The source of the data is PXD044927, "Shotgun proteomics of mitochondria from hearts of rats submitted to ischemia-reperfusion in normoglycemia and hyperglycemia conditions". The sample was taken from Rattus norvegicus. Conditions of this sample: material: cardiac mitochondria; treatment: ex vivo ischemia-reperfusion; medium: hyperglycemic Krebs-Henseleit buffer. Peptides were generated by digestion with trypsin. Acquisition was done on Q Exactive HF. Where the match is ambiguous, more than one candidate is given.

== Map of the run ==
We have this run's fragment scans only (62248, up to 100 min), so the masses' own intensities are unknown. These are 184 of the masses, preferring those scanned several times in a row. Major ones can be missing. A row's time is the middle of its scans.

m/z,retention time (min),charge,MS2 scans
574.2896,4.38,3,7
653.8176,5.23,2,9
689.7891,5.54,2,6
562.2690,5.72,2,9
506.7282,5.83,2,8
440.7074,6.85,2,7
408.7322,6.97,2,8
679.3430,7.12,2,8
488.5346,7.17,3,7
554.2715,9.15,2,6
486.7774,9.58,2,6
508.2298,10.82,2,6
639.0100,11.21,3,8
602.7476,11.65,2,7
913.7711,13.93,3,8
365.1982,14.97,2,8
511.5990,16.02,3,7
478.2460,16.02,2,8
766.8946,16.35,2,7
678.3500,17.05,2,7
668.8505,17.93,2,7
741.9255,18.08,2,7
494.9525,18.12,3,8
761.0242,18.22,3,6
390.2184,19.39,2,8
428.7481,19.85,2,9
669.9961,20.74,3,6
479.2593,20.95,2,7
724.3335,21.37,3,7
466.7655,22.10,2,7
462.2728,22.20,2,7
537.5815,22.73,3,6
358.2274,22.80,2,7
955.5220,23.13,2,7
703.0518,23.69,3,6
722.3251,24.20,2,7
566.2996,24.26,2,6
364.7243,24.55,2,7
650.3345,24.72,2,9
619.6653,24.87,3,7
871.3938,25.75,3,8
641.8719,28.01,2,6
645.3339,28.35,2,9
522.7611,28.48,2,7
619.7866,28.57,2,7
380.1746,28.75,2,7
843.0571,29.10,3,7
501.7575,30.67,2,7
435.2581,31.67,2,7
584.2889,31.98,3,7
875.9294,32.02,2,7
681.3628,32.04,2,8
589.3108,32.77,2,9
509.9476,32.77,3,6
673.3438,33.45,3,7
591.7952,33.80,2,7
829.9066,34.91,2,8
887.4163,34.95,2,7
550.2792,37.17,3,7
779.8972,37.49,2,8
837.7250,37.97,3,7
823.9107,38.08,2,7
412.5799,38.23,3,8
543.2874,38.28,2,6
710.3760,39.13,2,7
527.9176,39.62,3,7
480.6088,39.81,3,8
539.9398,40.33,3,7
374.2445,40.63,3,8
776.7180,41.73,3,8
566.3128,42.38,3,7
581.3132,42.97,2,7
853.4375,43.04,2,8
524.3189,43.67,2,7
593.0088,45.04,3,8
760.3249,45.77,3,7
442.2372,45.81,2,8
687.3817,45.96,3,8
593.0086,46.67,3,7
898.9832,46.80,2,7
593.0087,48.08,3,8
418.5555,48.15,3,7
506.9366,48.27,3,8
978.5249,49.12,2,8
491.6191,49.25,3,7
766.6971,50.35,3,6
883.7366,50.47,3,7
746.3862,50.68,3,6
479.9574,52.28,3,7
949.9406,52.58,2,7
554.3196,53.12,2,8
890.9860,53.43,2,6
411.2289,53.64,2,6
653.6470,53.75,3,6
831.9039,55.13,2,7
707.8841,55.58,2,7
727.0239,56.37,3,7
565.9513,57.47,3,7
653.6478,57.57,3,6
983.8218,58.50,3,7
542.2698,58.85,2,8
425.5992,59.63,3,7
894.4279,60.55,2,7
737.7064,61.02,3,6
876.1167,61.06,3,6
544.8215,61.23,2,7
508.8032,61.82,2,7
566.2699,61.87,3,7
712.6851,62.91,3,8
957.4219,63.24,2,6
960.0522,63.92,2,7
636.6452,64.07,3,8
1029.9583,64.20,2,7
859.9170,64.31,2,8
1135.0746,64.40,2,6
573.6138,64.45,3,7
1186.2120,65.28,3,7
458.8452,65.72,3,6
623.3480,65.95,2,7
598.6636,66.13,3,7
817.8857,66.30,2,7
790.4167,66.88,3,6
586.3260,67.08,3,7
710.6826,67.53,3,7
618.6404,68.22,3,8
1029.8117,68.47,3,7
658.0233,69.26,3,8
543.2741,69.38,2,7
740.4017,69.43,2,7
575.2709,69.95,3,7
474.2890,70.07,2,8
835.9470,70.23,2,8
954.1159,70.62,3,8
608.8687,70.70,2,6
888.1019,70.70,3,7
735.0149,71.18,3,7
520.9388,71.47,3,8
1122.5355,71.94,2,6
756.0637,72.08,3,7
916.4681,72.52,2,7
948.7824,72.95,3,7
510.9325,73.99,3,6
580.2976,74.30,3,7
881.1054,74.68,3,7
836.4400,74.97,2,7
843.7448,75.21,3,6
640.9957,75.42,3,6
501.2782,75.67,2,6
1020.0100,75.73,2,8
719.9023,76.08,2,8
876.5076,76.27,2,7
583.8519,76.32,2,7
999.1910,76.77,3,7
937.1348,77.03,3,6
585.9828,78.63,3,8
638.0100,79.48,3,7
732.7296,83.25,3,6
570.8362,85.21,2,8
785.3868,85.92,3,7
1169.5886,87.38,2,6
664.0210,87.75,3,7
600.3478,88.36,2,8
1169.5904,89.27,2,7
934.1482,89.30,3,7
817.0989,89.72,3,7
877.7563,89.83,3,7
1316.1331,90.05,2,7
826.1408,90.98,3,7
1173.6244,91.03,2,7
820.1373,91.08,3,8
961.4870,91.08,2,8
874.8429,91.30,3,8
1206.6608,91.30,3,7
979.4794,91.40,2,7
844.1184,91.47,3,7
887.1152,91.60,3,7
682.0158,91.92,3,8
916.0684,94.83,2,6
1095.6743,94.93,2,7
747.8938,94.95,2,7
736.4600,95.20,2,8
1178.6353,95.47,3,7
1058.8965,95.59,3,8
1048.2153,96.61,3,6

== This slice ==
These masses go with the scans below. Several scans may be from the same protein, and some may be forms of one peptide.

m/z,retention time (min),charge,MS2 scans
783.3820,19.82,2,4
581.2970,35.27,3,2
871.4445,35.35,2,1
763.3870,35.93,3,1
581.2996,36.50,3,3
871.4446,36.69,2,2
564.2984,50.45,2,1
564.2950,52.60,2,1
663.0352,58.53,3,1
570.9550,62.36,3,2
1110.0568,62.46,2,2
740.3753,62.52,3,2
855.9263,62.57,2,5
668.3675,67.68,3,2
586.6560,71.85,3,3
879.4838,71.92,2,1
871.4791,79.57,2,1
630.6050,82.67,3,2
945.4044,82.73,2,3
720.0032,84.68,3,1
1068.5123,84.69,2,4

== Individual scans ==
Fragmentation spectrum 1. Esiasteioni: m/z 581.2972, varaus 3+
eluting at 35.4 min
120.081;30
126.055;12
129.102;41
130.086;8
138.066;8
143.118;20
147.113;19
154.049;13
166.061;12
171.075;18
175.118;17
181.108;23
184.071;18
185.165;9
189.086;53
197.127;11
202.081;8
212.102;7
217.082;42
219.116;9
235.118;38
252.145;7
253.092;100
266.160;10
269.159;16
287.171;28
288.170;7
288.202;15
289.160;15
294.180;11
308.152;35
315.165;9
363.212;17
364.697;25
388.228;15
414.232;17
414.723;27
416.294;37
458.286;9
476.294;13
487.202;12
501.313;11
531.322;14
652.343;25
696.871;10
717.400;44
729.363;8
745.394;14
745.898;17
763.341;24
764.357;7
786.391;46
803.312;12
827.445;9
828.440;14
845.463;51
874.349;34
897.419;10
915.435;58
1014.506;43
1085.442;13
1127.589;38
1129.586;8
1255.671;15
What each peak is: y1+ +R = 175.12, y3+ +GG = 289.16, y4+ +V = 388.23, y5+ +L = 501.31, y6+ +C(+125.05) = 729.36, y7+ +G = 786.39, y8+ +E = 915.44, y9+ +V = 1014.51, y10+ +L = 1127.59, y11+ +K = 1255.67, y12++ +H = 696.87, y13++ +P = 745.39, b2+ +HD = 253.09, b4+ +PH = 487.20, b5++ +K = 308.15, b6++ +L = 364.70, b7+ +V = 827.45, b7++ = 414.23, y8-H2O+ = 897.42, internal PHK = 363.21, internal PHKL = 476.29, y13++ isotope = 745.90
Putative peptide: HDPHKLVEGC(+125.05)LVGGR (high, 99%)
From: NADH dehydrogenase [ubiquinone] flavoprotein 1, mitochondrial (Ndufv1, A0A8I6ALF5)
Probable co-eluting peptide: GSGIQWDLRK, charge 2, m/z 580.31; its peaks: y1+ = 147.11, b3+ = 202.08, b4+ = 315.17, y3+ = 416.29, y4+ = 531.32, y5+ = 717.40, y6+ = 845.46

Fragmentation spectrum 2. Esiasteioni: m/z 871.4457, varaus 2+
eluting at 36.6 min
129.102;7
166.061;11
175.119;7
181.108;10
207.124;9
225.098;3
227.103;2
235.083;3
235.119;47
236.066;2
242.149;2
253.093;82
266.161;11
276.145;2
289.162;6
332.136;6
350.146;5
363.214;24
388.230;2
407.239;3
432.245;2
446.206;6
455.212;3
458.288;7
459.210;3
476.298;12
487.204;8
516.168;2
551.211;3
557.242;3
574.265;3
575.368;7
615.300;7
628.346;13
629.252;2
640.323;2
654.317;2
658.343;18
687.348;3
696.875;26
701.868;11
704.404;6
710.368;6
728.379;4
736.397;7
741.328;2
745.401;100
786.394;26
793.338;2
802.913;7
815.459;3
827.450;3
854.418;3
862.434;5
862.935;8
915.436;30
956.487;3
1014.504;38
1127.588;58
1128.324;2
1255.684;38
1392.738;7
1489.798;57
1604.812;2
Same neutral mass as scan 1, at another charge. The peaks in common include scan 1's y4+, y7+, y8+, y9+, y10+, y11+, y12++ and y13++.
What each peak is: y1+ +R = 175.12, y3+ +GG = 289.16, y4+ +V = 388.23, y7+ +GC(+125.05)L = 786.39, y8+ +E = 915.44, y9+ +V = 1014.50, y10+ +L = 1127.59, y11+ +K = 1255.68, y11++ = 628.35, y12+ +H = 1392.74, y12++ = 696.88, y13+ +P = 1489.80, y13++ = 745.40, y14+ +D = 1604.81, y14++ = 802.91, b2+ +HD = 253.09, b3+ +P = 350.15, b4+ +H = 487.20, b5+ +K = 615.30, b6+ +L = 728.38, b7+ +V = 827.45, b8+ +E = 956.49, y13-H2O++ = 736.40, b2-H2O+ = 235.08, b3-H2O+ = 332.14, b6-H2O+ = 710.37, a2+ = 225.10, a4+ = 459.21, parent-H2O++ = 862.43, parent-NH3++ = 862.94, internal PH-CO = 207.12, internal PH = 235.12, internal HK = 266.16, internal PHK = 363.21, internal PHKL = 476.30, internal PHKLV = 575.37, internal PHKLVE = 704.40
Putative peptide: HDPHKLVEGC(+125.05)LVGGR (high, 99%)
From: NADH dehydrogenase [ubiquinone] flavoprotein 1, mitochondrial (Ndufv1, A0A8I6ALF5)

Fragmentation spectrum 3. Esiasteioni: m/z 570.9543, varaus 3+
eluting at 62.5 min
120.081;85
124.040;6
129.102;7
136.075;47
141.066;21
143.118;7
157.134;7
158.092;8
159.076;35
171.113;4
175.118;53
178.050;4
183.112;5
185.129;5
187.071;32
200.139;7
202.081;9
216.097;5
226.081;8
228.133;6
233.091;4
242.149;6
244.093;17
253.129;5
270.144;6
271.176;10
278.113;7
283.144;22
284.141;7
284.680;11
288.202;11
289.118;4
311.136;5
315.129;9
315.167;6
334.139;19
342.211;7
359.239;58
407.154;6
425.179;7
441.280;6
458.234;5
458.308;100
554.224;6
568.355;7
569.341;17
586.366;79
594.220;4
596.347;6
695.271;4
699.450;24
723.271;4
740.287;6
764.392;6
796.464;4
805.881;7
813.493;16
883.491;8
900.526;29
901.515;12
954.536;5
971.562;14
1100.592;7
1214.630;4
What each peak is: y1+ +R = 175.12, y2+ +I = 288.20, y3+ +A = 359.24, y4+ +V = 458.31, y5+ +Q = 586.37, y6+ +L = 699.45, y7+ +N = 813.49, y8+ +S = 900.53, y9+ +A = 971.56, b2+ +GE = 187.07, b3+ +F = 334.14, b6+ +YNE = 740.29, y1-NH3+ = 158.09, y2-NH3+ = 271.18, y3-NH3+ = 342.21, y4-NH3+ = 441.28, y5-NH3+ = 569.34, y7-NH3+ = 796.46, y8-NH3+ = 883.49, y9-NH3+ = 954.54, b5-NH3+ = 594.22, a2+ = 159.08, internal VA-CO = 143.12, internal AI-CO = 157.13, internal VA = 171.11, internal AI = 185.13, internal NL-CO = 200.14, internal SN = 202.08, internal NE-CO = 216.10, internal NE-H2O = 226.08, internal NL = 228.13, internal LQ = 242.15, internal NE = 244.09, internal YN = 278.11, internal FY-CO = 283.14, internal FY = 311.14, internal NEA = 315.13, internal SNL = 315.17, internal YNE = 407.15, internal FYN = 425.18, internal EFYN = 554.22, Imm-F = 120.08, Imm-Y = 136.08
Putative peptide: GEFYNEASNLQVAIR (high, 99%)
From: NADH dehydrogenase [ubiquinone] flavoprotein 1, mitochondrial (Ndufv1, A0A8I6ALF5)

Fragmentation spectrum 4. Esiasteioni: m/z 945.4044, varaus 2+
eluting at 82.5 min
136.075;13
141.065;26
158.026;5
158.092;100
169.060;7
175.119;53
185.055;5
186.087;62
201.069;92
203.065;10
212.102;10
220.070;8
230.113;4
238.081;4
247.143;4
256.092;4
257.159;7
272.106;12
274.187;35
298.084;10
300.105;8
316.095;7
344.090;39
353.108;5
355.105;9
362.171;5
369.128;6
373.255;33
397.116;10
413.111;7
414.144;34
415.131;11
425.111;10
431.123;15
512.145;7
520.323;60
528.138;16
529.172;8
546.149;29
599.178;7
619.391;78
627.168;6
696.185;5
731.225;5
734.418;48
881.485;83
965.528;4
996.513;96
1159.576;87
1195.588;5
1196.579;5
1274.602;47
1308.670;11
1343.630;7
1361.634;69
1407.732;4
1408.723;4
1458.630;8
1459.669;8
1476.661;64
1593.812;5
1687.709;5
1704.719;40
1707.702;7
What each peak is: y1+ +R = 175.12, y2+ +V = 274.19, y3+ +V = 373.26, y4+ +F = 520.32, y5+ +V = 619.39, y6+ +D = 734.42, y7+ +F = 881.49, y8+ +D = 996.51, y9+ +Y = 1159.58, y10+ +D = 1274.60, y11+ +S = 1361.63, y12+ +D = 1476.66, y13+ +C(+125.05) = 1704.72, b2+ +NA = 186.09, b3+ +C(+125.05) = 414.14, b4+ +D = 529.17, b6+ +SD = 731.23, y2-NH3+ = 257.16, y11-H2O+ = 1343.63, b2-NH3+ = 169.06, b3-NH3+ = 397.12, b4-NH3+ = 512.15, b5-NH3+ = 599.18, a2+ = 158.09, internal DS-H2O = 185.06, internal DS = 203.07, internal VF = 247.14, internal C(+125.05)D-CO = 316.10, internal C(+125.05)D = 344.09, internal FDV = 362.17, internal C(+125.05)DS-H2O = 413.11, internal C(+125.05)DS = 431.12, internal C(+125.05)DSD = 546.15, Imm-Y = 136.08
Putative peptide: NAC(+125.05)DSDYDFDVFVVR (high, 99%)
From: NADH dehydrogenase [ubiquinone] flavoprotein 1, mitochondrial (Ndufv1, A0A8I6ALF5)

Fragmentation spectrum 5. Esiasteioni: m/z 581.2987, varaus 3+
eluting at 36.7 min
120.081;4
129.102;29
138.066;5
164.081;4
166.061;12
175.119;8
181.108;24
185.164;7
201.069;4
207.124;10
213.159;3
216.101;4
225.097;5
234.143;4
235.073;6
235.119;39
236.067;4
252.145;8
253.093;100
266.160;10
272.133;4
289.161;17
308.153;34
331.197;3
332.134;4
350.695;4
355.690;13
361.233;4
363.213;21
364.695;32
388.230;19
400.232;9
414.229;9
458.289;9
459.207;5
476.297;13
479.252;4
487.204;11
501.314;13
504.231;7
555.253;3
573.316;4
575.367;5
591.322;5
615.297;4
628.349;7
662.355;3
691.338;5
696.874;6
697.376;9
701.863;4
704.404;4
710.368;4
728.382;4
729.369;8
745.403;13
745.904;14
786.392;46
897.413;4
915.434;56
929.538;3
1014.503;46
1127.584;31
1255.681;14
The same neutral mass as scan 2, at another charge and at about the same time. Recurring here: that scan's y7+, y8+, y9+, y10+, y11+, y11++, y12++ and y13++.
What each peak is: y1+ +R = 175.12, y3+ +GG = 289.16, y4+ +V = 388.23, y5+ +L = 501.31, y6+ +C(+125.05) = 729.37, y7+ +G = 786.39, y8+ +E = 915.43, y9+ +V = 1014.50, y10+ +L = 1127.58, y11+ +K = 1255.68, y11++ = 628.35, y12++ +H = 696.87, y13++ +P = 745.40, b2+ +HD = 253.09, b4+ +PH = 487.20, b5+ +K = 615.30, b5++ = 308.15, b6+ +L = 728.38, b6++ = 364.70, b7++ +V = 414.23, y3-NH3+ = 272.13, b3-H2O+ = 332.13, b6-H2O+ = 710.37, b6-H2O++ = 355.69, a2+ = 225.10, a4+ = 459.21, internal LV-CO = 185.16, internal PH-CO = 207.12, internal LV = 213.16, internal PH = 235.12, internal HK = 266.16, internal PHK = 363.21, internal PHKL = 476.30, internal PHKLV = 575.37, internal PHKLVE = 704.40, y12++ isotope = 697.38, y13++ isotope = 745.90
Putative peptide: HDPHKLVEGC(+125.05)LVGGR (high, 99%)
From: NADH dehydrogenase [ubiquinone] flavoprotein 1, mitochondrial (Ndufv1, A0A8I6ALF5)

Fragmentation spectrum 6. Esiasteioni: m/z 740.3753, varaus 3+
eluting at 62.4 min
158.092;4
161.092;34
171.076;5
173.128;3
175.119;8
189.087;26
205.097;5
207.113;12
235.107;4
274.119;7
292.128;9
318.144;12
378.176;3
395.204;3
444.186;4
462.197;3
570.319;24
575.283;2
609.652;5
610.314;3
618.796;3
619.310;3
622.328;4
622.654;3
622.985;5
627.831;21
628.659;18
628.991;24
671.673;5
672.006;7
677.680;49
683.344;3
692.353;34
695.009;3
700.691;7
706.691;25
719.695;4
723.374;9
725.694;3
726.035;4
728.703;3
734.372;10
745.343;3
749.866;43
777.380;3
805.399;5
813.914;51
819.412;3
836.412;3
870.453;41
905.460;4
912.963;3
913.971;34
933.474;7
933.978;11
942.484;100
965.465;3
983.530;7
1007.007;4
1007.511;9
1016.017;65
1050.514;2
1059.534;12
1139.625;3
What each peak is: y1+ +R = 175.12, y3+ +YG = 395.20, y5+ +NL = 622.33, y6+ +T = 723.37, y7+ +F = 870.45, y8+ +I = 983.53, y9+ +R = 1139.63, y9++ = 570.32, y10++ +D = 627.83, y11++ +E = 692.35, y12++ +D = 749.87, y13++ +K = 813.91, y15++ +SL = 913.97, y16++ +G = 942.48, y16+++ = 628.66, y17++ +F = 1016.02, y17+++ = 677.68, y18++ +S = 1059.53, y18+++ = 706.69, b2+ +TS = 189.09, b8+ = 836.41, b9+ +E = 965.47, b11++ +DR = 618.80, b16++ = 912.96, y1-NH3+ = 158.09, y3-NH3+ = 378.18, y11-H2O++ = 683.34, y13-NH3++ = 805.40, y15-NH3++ = 905.46, y16-H2O++ = 933.47, y16-NH3++ = 933.98, y17-H2O++ = 1007.01, y17-NH3++ = 1007.51, b2-H2O+ = 171.08, b3-H2O+ = 318.14, b5-H2O+ = 462.20, b6-H2O+ = 575.28, a2+ = 161.09, parent-H2O+++ = 734.37, internal FG = 205.10, internal SF-CO = 207.11, internal SF = 235.11, internal SFG-H2O = 274.12, internal SFG = 292.13, y16+++ isotope = 628.99
Putative peptide: TSFGSLKDEDRIFTNLYGR (high, 99%)
From: NADH dehydrogenase [ubiquinone] flavoprotein 1, mitochondrial (Ndufv1, A0A8I6ALF5)

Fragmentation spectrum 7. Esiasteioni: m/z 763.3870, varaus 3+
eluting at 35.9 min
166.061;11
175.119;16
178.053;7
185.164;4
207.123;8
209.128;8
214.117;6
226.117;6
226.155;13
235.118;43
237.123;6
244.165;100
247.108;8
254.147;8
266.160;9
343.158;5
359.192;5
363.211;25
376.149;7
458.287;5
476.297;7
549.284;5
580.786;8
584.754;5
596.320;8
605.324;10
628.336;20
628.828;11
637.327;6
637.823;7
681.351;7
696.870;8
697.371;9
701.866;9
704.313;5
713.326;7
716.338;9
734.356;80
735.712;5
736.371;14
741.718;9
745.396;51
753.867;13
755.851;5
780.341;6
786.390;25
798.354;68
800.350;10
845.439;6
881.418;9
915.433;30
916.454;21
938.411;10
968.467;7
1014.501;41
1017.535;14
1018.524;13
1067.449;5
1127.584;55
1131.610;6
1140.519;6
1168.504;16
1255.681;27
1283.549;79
What each peak is: y1+ +R = 175.12, y7+ = 786.39, y8+ +E = 915.43, y9+ +V = 1014.50, y10+ +L = 1127.58, y11+ +K = 1255.68, y11++ = 628.34, y12++ +H = 696.87, y13++ +P = 745.40, b6+ = 798.35, b9++ +PHK = 580.79, b10++ +L = 637.33, b6-CH4SO+ = 734.36, b6-H2O+ = 780.34, b8-CH4SO+ = 968.47, parent-CH4SO+++ = 741.72, internal VGG = 214.12, internal PHK = 363.21, internal PHKL = 476.30, b10++ isotope = 637.82, y12++ isotope = 697.37
Putative peptide: EIM(+15.99)RHDPHKLVEGC(+125.05)LVGGR at M+1 (fairly high, 90%)
From: NADH dehydrogenase [ubiquinone] flavoprotein 1, mitochondrial (Ndufv1, A0A8I6ALF5)

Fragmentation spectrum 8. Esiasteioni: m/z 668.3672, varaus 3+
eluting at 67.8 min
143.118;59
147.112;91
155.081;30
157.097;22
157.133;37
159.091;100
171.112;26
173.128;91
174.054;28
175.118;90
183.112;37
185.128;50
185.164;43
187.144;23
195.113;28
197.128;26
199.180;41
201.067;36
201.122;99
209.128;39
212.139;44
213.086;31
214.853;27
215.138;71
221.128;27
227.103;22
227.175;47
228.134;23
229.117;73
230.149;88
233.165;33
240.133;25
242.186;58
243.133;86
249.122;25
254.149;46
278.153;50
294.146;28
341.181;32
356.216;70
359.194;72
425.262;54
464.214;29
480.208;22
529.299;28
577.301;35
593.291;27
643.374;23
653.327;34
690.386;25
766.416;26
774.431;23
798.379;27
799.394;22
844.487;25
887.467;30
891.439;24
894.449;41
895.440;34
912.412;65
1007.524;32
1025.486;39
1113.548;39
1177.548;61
What each peak is: y1+ +K = 147.11, y2+ +M = 278.15, y4+ +GE = 464.21, y5+ +L = 577.30, y6+ +I = 690.39, y10+ = 1177.55, y11++ +K = 653.33, y13++ +LL = 766.42, y15++ +EI = 887.47, b2+ +TK = 230.15, b3+ +E = 359.19, y7-NH3+ = 891.44, b2-H2O+ = 212.14, b3-H2O+ = 341.18, internal EIL = 356.22, Imm-W = 159.09
Putative peptide: TKEILLKGPDW(+31.99)ILGEMK (fairly high, 85%)
From: NADH dehydrogenase [ubiquinone] flavoprotein 1, mitochondrial (Ndufv1, A0A8I6ALF5)

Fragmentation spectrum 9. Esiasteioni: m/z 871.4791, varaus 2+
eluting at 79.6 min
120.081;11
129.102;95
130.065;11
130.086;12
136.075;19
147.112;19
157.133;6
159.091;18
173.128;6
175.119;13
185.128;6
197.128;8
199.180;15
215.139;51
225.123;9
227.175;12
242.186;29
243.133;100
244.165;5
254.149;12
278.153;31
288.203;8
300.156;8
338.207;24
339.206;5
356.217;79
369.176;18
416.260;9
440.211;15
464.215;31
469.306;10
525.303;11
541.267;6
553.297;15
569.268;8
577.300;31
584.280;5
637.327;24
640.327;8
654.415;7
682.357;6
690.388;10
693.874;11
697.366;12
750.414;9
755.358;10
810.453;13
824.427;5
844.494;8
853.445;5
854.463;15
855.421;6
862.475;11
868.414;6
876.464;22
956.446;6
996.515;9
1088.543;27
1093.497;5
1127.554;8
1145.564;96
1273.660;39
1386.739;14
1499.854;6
Against scan 8, this peptide measures about 261.14 Da lighter. Shared peaks include scan 8's y1+, y2+, y4+, y5+ and y6+.
What each peak is: y1+ +K = 147.11, y2+ +M = 278.15, y4+ +GE = 464.22, y5+ +L = 577.30, y6+ +I = 690.39, y7+ +W = 876.46, y9+ +PD = 1088.54, y10+ +G = 1145.56, y11+ +K = 1273.66, y11++ = 637.33, y12+ +L = 1386.74, y12++ = 693.87, y13++ +L = 750.41, b2+ +EI = 243.13, b3+ +L = 356.22, b4+ +L = 469.31, b6+ +KG = 654.42, y1-H2O+ = 129.10, y1-NH3+ = 130.09, y10-H2O+ = 1127.55, b2-H2O+ = 225.12, b3-H2O+ = 338.21, a2+ = 215.14, parent-H2O++ = 862.48, internal IL-CO = 199.18, internal IL = 227.18, internal LK = 242.19, internal LGE = 300.16, internal PDWILG = 682.36, Imm-W = 159.09
Putative peptide: EILLKGPDWILGEMK (high, 99%)
From: NADH dehydrogenase [ubiquinone] flavoprotein 1, mitochondrial (Ndufv1, A0A8I6ALF5)

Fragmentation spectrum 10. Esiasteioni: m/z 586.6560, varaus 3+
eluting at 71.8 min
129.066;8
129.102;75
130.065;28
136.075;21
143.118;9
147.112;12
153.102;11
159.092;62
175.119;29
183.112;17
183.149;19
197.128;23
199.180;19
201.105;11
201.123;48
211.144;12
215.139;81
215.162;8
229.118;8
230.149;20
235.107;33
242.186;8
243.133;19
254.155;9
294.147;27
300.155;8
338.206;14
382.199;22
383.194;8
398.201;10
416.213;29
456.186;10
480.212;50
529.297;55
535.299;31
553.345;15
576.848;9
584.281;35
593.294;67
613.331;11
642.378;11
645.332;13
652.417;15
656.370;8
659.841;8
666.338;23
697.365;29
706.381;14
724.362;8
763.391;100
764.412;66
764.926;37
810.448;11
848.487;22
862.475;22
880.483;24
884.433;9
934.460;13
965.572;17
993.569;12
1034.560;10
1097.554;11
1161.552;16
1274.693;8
Against scan 9, the neutral mass is about 16.00 Da heavier. Shared peaks include scan 9's b2+ and y1+. Shifted by that mass: scan 9's y2+ to 294.15, y4+ to 480.21, y5+ to 593.29, y6+ to 706.38, y10+ to 1161.55.
What each peak is: y1+ +K = 147.11, y2+ +M(+15.99) = 294.15, y4+ +GE = 480.21, y5+ +L = 593.29, y6+ +I = 706.38, y10+ = 1161.55, y11++ +K = 645.33, b2+ +EI = 243.13, y1-H2O+ = 129.10, y2-CH4SO+ = 230.15, y4-CH4SO+ = 416.21, y5-CH4SO+ = 529.30, y6-CH4SO+ = 642.38, y10-CH4SO+ = 1097.55, y11-CH4SO++ = 613.33, b3-H2O+ = 338.21, b8-H2O+ = 848.49, b9-H2O+ = 1034.56, a2+ = 215.14, internal LGE = 300.16, internal KGPD = 398.20, internal GPDW = 456.19, Imm-W = 159.09
Putative peptide: EILLKGPDWILGEM(+15.99)K (high, 99%)
From: NADH dehydrogenase [ubiquinone] flavoprotein 1, mitochondrial (Ndufv1, A0A8I6ALF5)

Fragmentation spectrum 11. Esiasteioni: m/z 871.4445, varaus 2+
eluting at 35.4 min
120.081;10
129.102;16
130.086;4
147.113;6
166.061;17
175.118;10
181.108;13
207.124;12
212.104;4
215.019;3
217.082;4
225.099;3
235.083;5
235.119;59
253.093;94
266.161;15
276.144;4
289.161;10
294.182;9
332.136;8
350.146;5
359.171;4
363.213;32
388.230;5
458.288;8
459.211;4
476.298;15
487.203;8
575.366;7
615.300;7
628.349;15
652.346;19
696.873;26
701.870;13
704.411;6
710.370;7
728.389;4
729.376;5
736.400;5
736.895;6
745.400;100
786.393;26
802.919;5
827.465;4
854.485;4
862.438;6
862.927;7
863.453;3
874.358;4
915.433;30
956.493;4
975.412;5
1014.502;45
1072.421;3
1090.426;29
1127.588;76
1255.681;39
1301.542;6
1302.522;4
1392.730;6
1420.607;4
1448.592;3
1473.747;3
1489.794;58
The same neutral mass as scan 5, in a different charge state. Shared peaks include that scan's y7+, y8+, y9+, y10+, y11+, y11++, y12++ and y13++.
What each peak is: y1+ +R = 175.12, y3+ +GG = 289.16, y4+ +V = 388.23, y6+ +C(+125.05)L = 729.38, y7+ +G = 786.39, y8+ +E = 915.43, y9+ +V = 1014.50, y10+ +L = 1127.59, y11+ +K = 1255.68, y11++ = 628.35, y12+ +H = 1392.73, y12++ = 696.87, y13+ +P = 1489.79, y13++ = 745.40, y14++ +D = 802.92, b2+ +HD = 253.09, b3+ +P = 350.15, b4+ +H = 487.20, b5+ +K = 615.30, b6+ +L = 728.39, b8+ +VE = 956.49, y13-H2O++ = 736.40, b2-H2O+ = 235.08, b3-H2O+ = 332.14, b6-H2O+ = 710.37, a2+ = 225.10, a4+ = 459.21, parent-H2O++ = 862.44, parent-NH3++ = 862.93, internal PH-CO = 207.12, internal PH = 235.12, internal HK = 266.16, internal PHK = 363.21, internal PHKL = 476.30, internal PHKLV = 575.37, internal PHKLVE = 704.41
Putative peptide: HDPHKLVEGC(+125.05)LVGGR (high, 99%)
From: NADH dehydrogenase [ubiquinone] flavoprotein 1, mitochondrial (Ndufv1, A0A8I6ALF5)

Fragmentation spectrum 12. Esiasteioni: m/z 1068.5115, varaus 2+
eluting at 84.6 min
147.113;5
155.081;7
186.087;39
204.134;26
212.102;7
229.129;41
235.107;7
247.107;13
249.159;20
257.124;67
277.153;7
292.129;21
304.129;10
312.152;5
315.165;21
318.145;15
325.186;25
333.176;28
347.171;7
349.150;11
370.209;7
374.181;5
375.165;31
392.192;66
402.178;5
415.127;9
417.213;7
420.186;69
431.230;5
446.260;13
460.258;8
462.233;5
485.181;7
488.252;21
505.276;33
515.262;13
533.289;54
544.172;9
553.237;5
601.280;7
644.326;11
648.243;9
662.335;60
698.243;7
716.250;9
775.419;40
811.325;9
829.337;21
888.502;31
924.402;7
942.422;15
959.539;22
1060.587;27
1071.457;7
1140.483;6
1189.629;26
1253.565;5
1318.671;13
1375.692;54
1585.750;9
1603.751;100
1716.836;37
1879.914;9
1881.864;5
What each peak is: y1+ +K = 147.11, y2+ +G = 204.13, y3+ +E = 333.18, y4+ +I = 446.26, y5+ +S = 533.29, y6+ +E = 662.34, y7+ +I = 775.42, y8+ +L = 888.50, y9+ +A = 959.54, y10+ +T = 1060.59, y11+ +E = 1189.63, y12+ +E = 1318.67, y13+ +G = 1375.69, y15+ +IC(+125.05) = 1716.84, b3+ +GAG = 186.09, b4+ +A = 257.12, b5+ +Y = 420.19, y3-H2O+ = 315.17, y6-H2O+ = 644.33, b5-H2O+ = 402.18, b6-H2O+ = 515.26, a4+ = 229.13, a5+ = 392.19, internal AY = 235.11, internal YI-CO = 249.16, internal YI = 277.15, internal GAY = 292.13, internal C(+125.05)GE = 415.13, internal C(+125.05)GEE = 544.17
Putative peptide: GAGAYIC(+125.05)GEETALIESIEGK (high, 99%)
From: NADH dehydrogenase [ubiquinone] flavoprotein 1, mitochondrial (Ndufv1, A0A8I6ALF5)

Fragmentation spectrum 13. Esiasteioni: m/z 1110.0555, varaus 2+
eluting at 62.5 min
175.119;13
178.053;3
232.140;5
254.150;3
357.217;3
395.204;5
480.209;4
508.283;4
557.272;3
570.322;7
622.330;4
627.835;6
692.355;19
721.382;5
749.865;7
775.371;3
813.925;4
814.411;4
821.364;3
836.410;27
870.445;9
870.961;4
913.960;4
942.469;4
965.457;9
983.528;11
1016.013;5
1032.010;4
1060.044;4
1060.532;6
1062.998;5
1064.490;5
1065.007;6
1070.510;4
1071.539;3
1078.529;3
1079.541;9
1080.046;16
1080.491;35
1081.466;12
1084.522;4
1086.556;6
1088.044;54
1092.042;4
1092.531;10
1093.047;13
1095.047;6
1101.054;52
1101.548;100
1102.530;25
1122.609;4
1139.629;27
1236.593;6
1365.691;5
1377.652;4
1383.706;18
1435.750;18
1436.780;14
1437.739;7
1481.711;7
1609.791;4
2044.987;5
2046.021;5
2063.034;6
Same neutral mass as scan 6, in a different charge state and at about the same time. Recurring here: that scan's y9++, y10++, y11++, y12++, y13++, y15++, y16++ and y17++.
What each peak is: y1+ +R = 175.12, y2+ +G = 232.14, y3+ +Y = 395.20, y4+ +L = 508.28, y5+ +N = 622.33, y7+ +FT = 870.45, y8+ +I = 983.53, y9+ +R = 1139.63, y9++ = 570.32, y10++ +D = 627.84, y11+ +E = 1383.71, y11++ = 692.36, y12++ +D = 749.87, y13++ +K = 813.93, y15++ +SL = 913.96, y16++ +G = 942.47, y17++ +F = 1016.01, b5+ = 480.21, b7+ +LK = 721.38, b8+ +D = 836.41, b9+ +E = 965.46, b10+ +D = 1080.49, b11+ +R = 1236.59, b18+ = 2044.99, y9-NH3+ = 1122.61, y11-H2O+ = 1365.69, y12-NH3+ = 1481.71, y13-NH3+ = 1609.79, parent-H2O++ = 1101.05, parent-NH3++ = 1101.55
Putative peptide: TSFGSLKDEDRIFTNLYGR (high, 99%)
From: NADH dehydrogenase [ubiquinone] flavoprotein 1, mitochondrial (Ndufv1, A0A8I6ALF5)

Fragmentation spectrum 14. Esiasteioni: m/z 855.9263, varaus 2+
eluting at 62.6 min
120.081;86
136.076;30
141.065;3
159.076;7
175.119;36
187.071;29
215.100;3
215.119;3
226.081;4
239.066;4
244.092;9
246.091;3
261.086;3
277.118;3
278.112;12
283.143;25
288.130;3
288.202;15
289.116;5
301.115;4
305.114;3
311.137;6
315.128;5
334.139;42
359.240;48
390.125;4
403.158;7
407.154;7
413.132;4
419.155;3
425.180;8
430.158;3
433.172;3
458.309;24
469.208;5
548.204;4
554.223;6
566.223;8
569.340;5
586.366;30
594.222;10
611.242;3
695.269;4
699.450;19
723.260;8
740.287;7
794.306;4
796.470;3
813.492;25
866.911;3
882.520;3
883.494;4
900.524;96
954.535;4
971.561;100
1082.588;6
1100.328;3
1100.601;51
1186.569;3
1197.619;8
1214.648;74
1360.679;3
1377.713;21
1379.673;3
The same neutral mass as scan 3, in a different charge state and at about the same time. The peaks in common include scan 3's y2+, y3+, y4+, y5+, y6+, y7+, y8+ and y9+.
What each peak is: y1+ +R = 175.12, y2+ +I = 288.20, y3+ +A = 359.24, y4+ +V = 458.31, y5+ +Q = 586.37, y6+ +L = 699.45, y7+ +N = 813.49, y8+ +S = 900.52, y9+ +A = 971.56, y10+ +E = 1100.60, y11+ +N = 1214.65, y12+ +Y = 1377.71, b2+ +GE = 187.07, b3+ +F = 334.14, b5+ +YN = 611.24, b6+ +E = 740.29, y5-NH3+ = 569.34, y7-NH3+ = 796.47, y8-H2O+ = 882.52, y8-NH3+ = 883.49, y9-NH3+ = 954.54, y10-H2O+ = 1082.59, y11-NH3+ = 1197.62, y12-NH3+ = 1360.68, b5-NH3+ = 594.22, b6-NH3+ = 723.26, a2+ = 159.08, internal NE-H2O = 226.08, internal NE = 244.09, internal EF = 277.12, internal YN = 278.11, internal FY-CO = 283.14, internal FY = 311.14, internal NEA = 315.13, internal YNE = 407.15, internal FYN = 425.18, internal EFYN = 554.22, Imm-F = 120.08, Imm-Y = 136.08
Putative peptide: GEFYNEASNLQVAIR (high, 99%)
From: NADH dehydrogenase [ubiquinone] flavoprotein 1, mitochondrial (Ndufv1, A0A8I6ALF5)

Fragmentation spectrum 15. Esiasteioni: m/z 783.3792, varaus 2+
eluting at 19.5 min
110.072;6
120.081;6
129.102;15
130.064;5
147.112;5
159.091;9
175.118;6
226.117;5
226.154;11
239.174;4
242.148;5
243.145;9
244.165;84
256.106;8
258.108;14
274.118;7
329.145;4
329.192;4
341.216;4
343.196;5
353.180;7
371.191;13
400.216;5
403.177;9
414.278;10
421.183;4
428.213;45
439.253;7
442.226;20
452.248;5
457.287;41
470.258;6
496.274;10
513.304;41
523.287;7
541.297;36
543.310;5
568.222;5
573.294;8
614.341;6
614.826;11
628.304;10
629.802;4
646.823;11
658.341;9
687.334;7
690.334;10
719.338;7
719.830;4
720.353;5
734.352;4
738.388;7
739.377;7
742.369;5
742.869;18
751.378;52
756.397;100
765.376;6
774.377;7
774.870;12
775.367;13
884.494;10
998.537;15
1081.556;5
What each peak is: y1+ +K = 147.11, y2+ +P = 244.17, y4+ +GR = 457.29, y7+ +PSD = 756.40, y8+ +K = 884.49, y9+ +N = 998.54, y10++ +M(+15.99) = 573.29, y11++ +F = 646.82, y12++ +S = 690.33, b2+ +WS = 274.12, b3+ +F = 421.18, b4+ +M(+15.99) = 568.22, y1-H2O+ = 129.10, y2-H2O+ = 226.15, y7-H2O+ = 738.39, y7-NH3+ = 739.38, y11-CH4SO++ = 614.83, y12-CH4SO++ = 658.34, b2-H2O+ = 256.11, b3-H2O+ = 403.18, parent-CH4SO++ = 751.38, parent-H2O++ = 774.38, parent-NH3++ = 774.87, internal NK = 243.15, internal KPSD = 428.21, Imm-F = 120.08, Imm-W = 159.09, parent-NH3++ isotope = 775.37
Putative peptide: WSFM(+15.99)NKPSDGRPK (high, 99%)
From: NADH dehydrogenase [ubiquinone] flavoprotein 1, mitochondrial (Ndufv1, A0A8I6ALF5)

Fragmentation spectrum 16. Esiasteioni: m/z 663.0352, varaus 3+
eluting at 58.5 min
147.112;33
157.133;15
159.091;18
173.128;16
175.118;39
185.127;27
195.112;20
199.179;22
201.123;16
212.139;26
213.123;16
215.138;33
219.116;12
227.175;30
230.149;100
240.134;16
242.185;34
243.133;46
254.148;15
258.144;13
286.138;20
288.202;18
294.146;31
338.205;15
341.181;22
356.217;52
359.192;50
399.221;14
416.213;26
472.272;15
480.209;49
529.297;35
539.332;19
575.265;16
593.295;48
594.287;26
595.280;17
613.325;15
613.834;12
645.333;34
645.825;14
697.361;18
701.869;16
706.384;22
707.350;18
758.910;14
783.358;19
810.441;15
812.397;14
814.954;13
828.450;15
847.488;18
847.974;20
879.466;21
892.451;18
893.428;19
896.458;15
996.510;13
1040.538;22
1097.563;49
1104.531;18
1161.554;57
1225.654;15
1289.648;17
Relative to scan 10, this peptide measures about 229.14 Da heavier. Shared peaks include scan 10's y1+, y2+, y4+, y5+, y6+, y10+ and y11++. Shifted by that mass: that scan's b2+ to 472.27 (b4+ here).
What each peak is: y1+ +K = 147.11, y2+ +M(+15.99) = 294.15, y4+ +GE = 480.21, y5+ +L = 593.30, y6+ +I = 706.38, y7+ +W = 892.45, y9+ +PD = 1104.53, y10+ +G = 1161.55, y11+ +K = 1289.65, y11++ = 645.33, y12++ +L = 701.87, y14++ +IL = 814.95, y15++ +E = 879.47, b2+ +TK = 230.15, b3+ +E = 359.19, b4+ +I = 472.27, b15++ = 847.49, y4-CH4SO+ = 416.21, y5-CH4SO+ = 529.30, y9-CH4SO+ = 1040.54, y10-CH4SO+ = 1097.56, y11-CH4SO+ = 1225.65, y11-CH4SO++ = 613.33, b2-H2O+ = 212.14, b2-NH3+ = 213.12, b3-H2O+ = 341.18, internal IL-CO = 199.18, internal EI-CO = 215.14, internal IL = 227.18, internal KE-H2O = 240.13, internal LK = 242.19, internal EI = 243.13, internal KE = 258.14, internal EIL-H2O = 338.21, internal EIL = 356.22, Imm-W = 159.09
Putative peptide: TKEILLKGPDWILGEM(+15.99)K (high, 99%)
From: NADH dehydrogenase [ubiquinone] flavoprotein 1, mitochondrial (Ndufv1, A0A8I6ALF5)

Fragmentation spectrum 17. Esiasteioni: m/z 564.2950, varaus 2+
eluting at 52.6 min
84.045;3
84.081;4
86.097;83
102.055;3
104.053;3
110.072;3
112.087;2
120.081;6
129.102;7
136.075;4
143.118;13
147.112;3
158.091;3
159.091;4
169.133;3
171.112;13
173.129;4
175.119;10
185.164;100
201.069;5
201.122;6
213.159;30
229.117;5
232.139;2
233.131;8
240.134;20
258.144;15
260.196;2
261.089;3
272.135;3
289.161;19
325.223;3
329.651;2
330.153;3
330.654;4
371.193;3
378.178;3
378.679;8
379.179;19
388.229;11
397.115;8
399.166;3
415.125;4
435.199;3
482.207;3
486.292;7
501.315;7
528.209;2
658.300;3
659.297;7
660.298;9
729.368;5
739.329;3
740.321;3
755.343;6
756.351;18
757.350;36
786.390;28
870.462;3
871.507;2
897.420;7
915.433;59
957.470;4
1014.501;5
Relative to scan 1, this peptide measures about 614.29 Da lighter. Recurring here: scan 1's y1+, y3+, y4+, y5+, y6+, y7+, y8+ and y9+.
What each peak is: y1+ +R = 175.12, y2+ +G = 232.14, y3+ +G = 289.16, y4+ +V = 388.23, y5+ +L = 501.32, y6+ +C(+125.05) = 729.37, y7+ +G = 786.39, y8+ +E = 915.43, y9+ +V = 1014.50, b2+ +LV = 213.16, y1-NH3+ = 158.09, y3-NH3+ = 272.14, y8-H2O+ = 897.42, a2+ = 185.16, internal VE-CO = 201.12, internal VE = 229.12, internal EGC(+125.05)-H2O = 397.12, internal GC(+125.05)L = 399.17, internal EGC(+125.05) = 415.13, internal EGC(+125.05)L = 528.21, Imm-E-H2O = 84.05, Imm-L/I = 86.10, Imm-E = 102.06, Imm-R-NH3 = 112.09
Putative peptide: LVEGC(+125.05)LVGGR (high, 99%)
From: NADH dehydrogenase [ubiquinone] flavoprotein 1, mitochondrial (Ndufv1, A0A8I6ALF5)

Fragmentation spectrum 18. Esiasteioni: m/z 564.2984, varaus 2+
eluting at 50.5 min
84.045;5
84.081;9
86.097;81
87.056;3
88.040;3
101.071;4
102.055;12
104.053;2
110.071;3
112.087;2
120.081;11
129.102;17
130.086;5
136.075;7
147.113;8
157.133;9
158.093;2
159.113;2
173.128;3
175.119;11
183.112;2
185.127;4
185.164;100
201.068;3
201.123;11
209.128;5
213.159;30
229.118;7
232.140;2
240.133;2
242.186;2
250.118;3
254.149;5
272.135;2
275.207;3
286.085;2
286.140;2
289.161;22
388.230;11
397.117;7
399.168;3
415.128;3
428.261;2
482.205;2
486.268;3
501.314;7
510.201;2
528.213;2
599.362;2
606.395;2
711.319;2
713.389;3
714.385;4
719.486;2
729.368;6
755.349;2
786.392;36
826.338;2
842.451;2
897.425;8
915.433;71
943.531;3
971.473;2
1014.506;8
Same precursor as scan 17, but 2 min earlier. Recurring here: scan 17's y2+, y3+, y4+, y5+, y6+, y7+, y8+ and y9+.
What each peak is: y1+ +R = 175.12, y2+ +G = 232.14, y3+ +G = 289.16, y4+ +V = 388.23, y5+ +L = 501.31, y6+ +C(+125.05) = 729.37, y7+ +G = 786.39, y8+ +E = 915.43, y9+ +V = 1014.51, b2+ +LV = 213.16, y1-NH3+ = 158.09, y3-NH3+ = 272.14, y8-H2O+ = 897.43, a2+ = 185.16, internal VE-CO = 201.12, internal VE = 229.12, internal GC(+125.05) = 286.09, internal VEG = 286.14, internal EGC(+125.05)-H2O = 397.12, internal GC(+125.05)L = 399.17, internal EGC(+125.05) = 415.13, internal EGC(+125.05)L = 528.21, Imm-E-H2O = 84.05, Imm-L/I = 86.10, Imm-E = 102.06, Imm-R-NH3 = 112.09
Putative peptide: LVEGC(+125.05)LVGGR (high, 99%)
From: NADH dehydrogenase [ubiquinone] flavoprotein 1, mitochondrial (Ndufv1, A0A8I6ALF5)
Probable co-eluting peptide: RIESLNEEIAFLKK, charge 3, m/z 563.99; its peaks: y1+ = 147.11, y2+ = 275.21, b4+ = 486.27, y5+ = 606.40, b6+ = 713.39, b8+ = 971.47

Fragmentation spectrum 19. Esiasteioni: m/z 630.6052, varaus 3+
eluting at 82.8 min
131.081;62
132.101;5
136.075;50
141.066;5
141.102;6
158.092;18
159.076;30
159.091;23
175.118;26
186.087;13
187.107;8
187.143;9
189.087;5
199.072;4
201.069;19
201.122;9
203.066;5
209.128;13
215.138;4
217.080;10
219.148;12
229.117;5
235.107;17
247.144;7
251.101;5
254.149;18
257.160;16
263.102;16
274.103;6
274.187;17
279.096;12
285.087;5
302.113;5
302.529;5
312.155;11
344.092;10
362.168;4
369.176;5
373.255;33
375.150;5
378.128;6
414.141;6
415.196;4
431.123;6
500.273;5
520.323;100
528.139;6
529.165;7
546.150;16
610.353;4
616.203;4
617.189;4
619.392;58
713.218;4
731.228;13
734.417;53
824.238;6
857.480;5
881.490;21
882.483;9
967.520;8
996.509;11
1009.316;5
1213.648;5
Same neutral mass as scan 4, in a different charge state and at about the same time. The peaks in common include scan 4's y1+, y2+, y3+, y4+, y5+, y6+, y7+ and y8+.
What each peak is: y1+ +R = 175.12, y2+ +V = 274.19, y3+ +V = 373.26, y4+ +F = 520.32, y5+ +V = 619.39, y6+ +D = 734.42, y7+ +F = 881.49, y8+ +D = 996.51, b2+ +NA = 186.09, b3+ +C(+125.05) = 414.14, b4+ +D = 529.17, b5+ +S = 616.20, b6+ +D = 731.23, b8+ +YD = 1009.32, y2-NH3+ = 257.16, b6-H2O+ = 713.22, a2+ = 158.09, internal DS = 203.07, internal VF-CO = 219.15, internal DF-CO = 235.11, internal VF = 247.14, internal DY-CO = 251.10, internal DF = 263.10, internal DY = 279.10, internal C(+125.05)D = 344.09, internal FDV = 362.17, internal DFD = 378.13, internal C(+125.05)DS = 431.12, internal C(+125.05)DSD = 546.15, Imm-Y = 136.08
Putative peptide: NAC(+125.05)DSDYDFDVFVVR (high, 99%)
From: NADH dehydrogenase [ubiquinone] flavoprotein 1, mitochondrial (Ndufv1, A0A8I6ALF5)

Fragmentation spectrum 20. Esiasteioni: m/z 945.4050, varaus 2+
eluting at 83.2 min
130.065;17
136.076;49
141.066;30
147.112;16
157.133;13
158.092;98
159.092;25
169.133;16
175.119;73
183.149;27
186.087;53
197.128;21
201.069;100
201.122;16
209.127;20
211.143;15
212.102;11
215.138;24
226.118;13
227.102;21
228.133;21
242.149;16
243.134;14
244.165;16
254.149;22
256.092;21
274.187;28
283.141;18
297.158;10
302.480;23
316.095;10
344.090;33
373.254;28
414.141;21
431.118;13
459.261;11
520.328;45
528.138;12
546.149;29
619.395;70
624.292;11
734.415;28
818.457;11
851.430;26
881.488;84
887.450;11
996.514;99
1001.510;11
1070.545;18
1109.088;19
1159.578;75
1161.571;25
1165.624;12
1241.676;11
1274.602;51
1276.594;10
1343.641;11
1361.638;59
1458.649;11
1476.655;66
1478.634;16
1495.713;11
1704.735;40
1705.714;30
The same precursor as scan 4. The peaks in common include scan 4's y6+, y7+, y8+, y9+, y10+, y11+, y12+ and y13+.
What each peak is: y1+ +R = 175.12, y2+ +V = 274.19, y3+ +V = 373.25, y4+ +F = 520.33, y5+ +V = 619.40, y6+ +D = 734.42, y7+ +F = 881.49, y8+ +D = 996.51, y9+ +Y = 1159.58, y10+ +D = 1274.60, y11+ +S = 1361.64, y12+ +D = 1476.66, y13+ +C(+125.05) = 1704.74, b2+ +NA = 186.09, b3+ +C(+125.05) = 414.14, y11-H2O+ = 1343.64, y12-H2O+ = 1458.65, a2+ = 158.09, internal C(+125.05)D-CO = 316.10, internal C(+125.05)D = 344.09, internal C(+125.05)DSD = 546.15, Imm-Y = 136.08
Putative peptide: NAC(+125.05)DSDYDFDVFVVR (high, 99%)
From: NADH dehydrogenase [ubiquinone] flavoprotein 1, mitochondrial (Ndufv1, A0A8I6ALF5)

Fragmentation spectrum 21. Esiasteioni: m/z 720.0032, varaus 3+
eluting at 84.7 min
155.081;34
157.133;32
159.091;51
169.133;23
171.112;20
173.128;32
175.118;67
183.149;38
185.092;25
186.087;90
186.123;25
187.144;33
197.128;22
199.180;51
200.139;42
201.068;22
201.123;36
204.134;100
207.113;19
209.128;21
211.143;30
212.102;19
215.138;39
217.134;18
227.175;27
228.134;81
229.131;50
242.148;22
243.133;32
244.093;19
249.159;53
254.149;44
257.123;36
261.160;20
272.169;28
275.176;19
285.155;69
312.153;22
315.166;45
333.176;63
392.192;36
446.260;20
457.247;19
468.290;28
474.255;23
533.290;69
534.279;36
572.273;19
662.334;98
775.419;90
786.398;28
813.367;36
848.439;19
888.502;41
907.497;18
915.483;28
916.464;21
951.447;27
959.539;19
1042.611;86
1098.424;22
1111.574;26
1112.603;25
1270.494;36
Relative to scan 12, this peptide measures about 21.98 Da heavier. Shared peaks include that scan's y2+, y3+, y4+, y5+, y6+, y7+, y8+ and y9+.
What each peak is: y2+ +GK = 204.13, y3+ +E = 333.18, y4+ +I = 446.26, y5+ +S = 533.29, y6+ +E = 662.33, y7+ +I = 775.42, y8+ +L = 888.50, y9+ +A = 959.54, y14++ = 813.37, y16++ +YI = 951.45, b3+ +GAG = 186.09, b4+ +A = 257.12, b10+ = 1098.42, b12+ +TA = 1270.49, y2-H2O+ = 186.12, y3-H2O+ = 315.17, a4+ = 229.13
Putative peptide: GAGAYIC(+125.05)GEETALIESIEGK with a sodium ion in place of a proton (+21.982 Da) (unlocalised) (fairly high, 90%)
From: NADH dehydrogenase [ubiquinone] flavoprotein 1, mitochondrial (Ndufv1, A0A8I6ALF5)

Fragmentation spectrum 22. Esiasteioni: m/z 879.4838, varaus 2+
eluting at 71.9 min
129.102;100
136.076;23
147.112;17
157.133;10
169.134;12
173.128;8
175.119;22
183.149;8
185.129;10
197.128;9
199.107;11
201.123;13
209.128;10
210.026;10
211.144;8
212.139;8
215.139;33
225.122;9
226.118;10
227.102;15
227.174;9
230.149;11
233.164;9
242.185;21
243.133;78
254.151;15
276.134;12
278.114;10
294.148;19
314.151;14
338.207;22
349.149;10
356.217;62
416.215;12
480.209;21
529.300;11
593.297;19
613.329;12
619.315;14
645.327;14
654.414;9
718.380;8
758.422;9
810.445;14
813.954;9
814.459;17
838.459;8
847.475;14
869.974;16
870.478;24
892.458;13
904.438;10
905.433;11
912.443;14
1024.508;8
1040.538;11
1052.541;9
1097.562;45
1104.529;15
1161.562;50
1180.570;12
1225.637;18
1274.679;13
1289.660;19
The same neutral mass as scan 10, in a different charge state and at about the same time. Recurring here: scan 10's b2+, y1+, y2+, y4+, y5+, y10+ and y11++.
What each peak is: y1+ +K = 147.11, y2+ +M(+15.99) = 294.15, y4+ +GE = 480.21, y5+ +L = 593.30, y7+ +WI = 892.46, y9+ +PD = 1104.53, y10+ +G = 1161.56, y11+ +K = 1289.66, y11++ = 645.33, y13++ +LL = 758.42, b2+ +EI = 243.13, b3+ +L = 356.22, b6+ +LKG = 654.41, y1-H2O+ = 129.10, y2-CH4SO+ = 230.15, y2-H2O+ = 276.13, y4-CH4SO+ = 416.22, y5-CH4SO+ = 529.30, y9-CH4SO+ = 1040.54, y10-CH4SO+ = 1097.56, y11-CH4SO++ = 613.33, b2-H2O+ = 225.12, b3-H2O+ = 338.21, a2+ = 215.14, parent-CH4SO++ = 847.48, parent-H2O++ = 870.48
Putative peptide: EILLKGPDWILGEM(+15.99)K (fairly high, 90%)
From: NADH dehydrogenase [ubiquinone] flavoprotein 1, mitochondrial (Ndufv1, A0A8I6ALF5)

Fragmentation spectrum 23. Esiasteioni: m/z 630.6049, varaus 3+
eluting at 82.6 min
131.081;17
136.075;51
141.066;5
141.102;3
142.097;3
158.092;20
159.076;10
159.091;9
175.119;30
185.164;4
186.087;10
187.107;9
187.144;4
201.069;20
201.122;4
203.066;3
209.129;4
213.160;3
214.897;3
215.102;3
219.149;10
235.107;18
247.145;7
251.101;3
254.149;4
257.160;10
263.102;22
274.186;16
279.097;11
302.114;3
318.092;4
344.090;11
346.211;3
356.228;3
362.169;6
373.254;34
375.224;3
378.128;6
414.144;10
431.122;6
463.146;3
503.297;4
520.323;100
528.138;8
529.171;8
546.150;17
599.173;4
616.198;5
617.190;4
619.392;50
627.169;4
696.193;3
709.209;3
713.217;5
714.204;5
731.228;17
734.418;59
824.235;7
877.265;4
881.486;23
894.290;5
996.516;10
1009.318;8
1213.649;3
Same precursor as scan 19 and at about the same time. Recurring here: scan 19's y1+, y2+, y3+, y4+, y5+, y6+, y7+ and y8+.
What each peak is: y1+ +R = 175.12, y2+ +V = 274.19, y3+ +V = 373.25, y4+ +F = 520.32, y5+ +V = 619.39, y6+ +D = 734.42, y7+ +F = 881.49, y8+ +D = 996.52, b2+ +NA = 186.09, b3+ +C(+125.05) = 414.14, b4+ +D = 529.17, b5+ +S = 616.20, b6+ +D = 731.23, b7+ +Y = 894.29, b8+ +D = 1009.32, y2-NH3+ = 257.16, y3-NH3+ = 356.23, y4-NH3+ = 503.30, b5-NH3+ = 599.17, b6-H2O+ = 713.22, b6-NH3+ = 714.20, b7-NH3+ = 877.27, a2+ = 158.09, internal DV-CO = 187.11, internal DS = 203.07, internal DV = 215.10, internal VF-CO = 219.15, internal DF-CO = 235.11, internal VF = 247.15, internal DY-CO = 251.10, internal DF = 263.10, internal DY = 279.10, internal DSD = 318.09, internal C(+125.05)D = 344.09, internal VFV = 346.21, internal FDV = 362.17, internal DFD = 378.13, internal C(+125.05)DS = 431.12, internal C(+125.05)DSD = 546.15, Imm-Y = 136.08
Putative peptide: NAC(+125.05)DSDYDFDVFVVR (high, 99%)
From: NADH dehydrogenase [ubiquinone] flavoprotein 1, mitochondrial (Ndufv1, A0A8I6ALF5)

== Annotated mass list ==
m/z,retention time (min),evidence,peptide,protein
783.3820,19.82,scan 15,WSFM(+15.99)NKPSDGRPK,Ndufv1
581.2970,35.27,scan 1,HDPHKLVEGC(+125.05)LVGGR,Ndufv1
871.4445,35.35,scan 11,HDPHKLVEGC(+125.05)LVGGR,Ndufv1
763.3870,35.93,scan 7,EIM(+15.99)RHDPHKLVEGC(+125.05)LVGGR at M+1,Ndufv1
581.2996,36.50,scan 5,HDPHKLVEGC(+125.05)LVGGR,Ndufv1
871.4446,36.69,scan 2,HDPHKLVEGC(+125.05)LVGGR,Ndufv1
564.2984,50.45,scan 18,LVEGC(+125.05)LVGGR,Ndufv1
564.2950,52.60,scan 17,LVEGC(+125.05)LVGGR,Ndufv1
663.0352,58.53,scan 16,TKEILLKGPDWILGEM(+15.99)K,Ndufv1
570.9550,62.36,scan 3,GEFYNEASNLQVAIR,Ndufv1
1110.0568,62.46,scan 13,TSFGSLKDEDRIFTNLYGR,Ndufv1
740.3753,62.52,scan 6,TSFGSLKDEDRIFTNLYGR,Ndufv1
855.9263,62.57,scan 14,GEFYNEASNLQVAIR,Ndufv1
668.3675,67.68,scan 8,TKEILLKGPDW(+31.99)ILGEMK,Ndufv1
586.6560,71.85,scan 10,EILLKGPDWILGEM(+15.99)K,Ndufv1
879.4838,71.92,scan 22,EILLKGPDWILGEM(+15.99)K,Ndufv1
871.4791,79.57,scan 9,EILLKGPDWILGEMK,Ndufv1
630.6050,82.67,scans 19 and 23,NAC(+125.05)DSDYDFDVFVVR,Ndufv1
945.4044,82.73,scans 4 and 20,NAC(+125.05)DSDYDFDVFVVR,Ndufv1
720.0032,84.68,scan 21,"GAGAYIC(+125.05)GEETALIESIEGK plus a sodium ion in place of a proton (+21.982 Da), site not determined",Ndufv1
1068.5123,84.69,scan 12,GAGAYIC(+125.05)GEETALIESIEGK,Ndufv1

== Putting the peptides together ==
- Scans 1, 2, 3, 4, 5, 6, 7, 8, 9, 10, 11, 12, 13, 14, 15, 16, 17, 18, 19, 20, 21, 22 and 23: 10 peptides of NADH dehydrogenase [ubiquinone] flavoprotein 1, mitochondrial (Ndufv1, A0A8I6ALF5). These scans cover residues 30-48, 65-81, 99-111, 129-147, 160-174 and 185-219 of its 464 residues.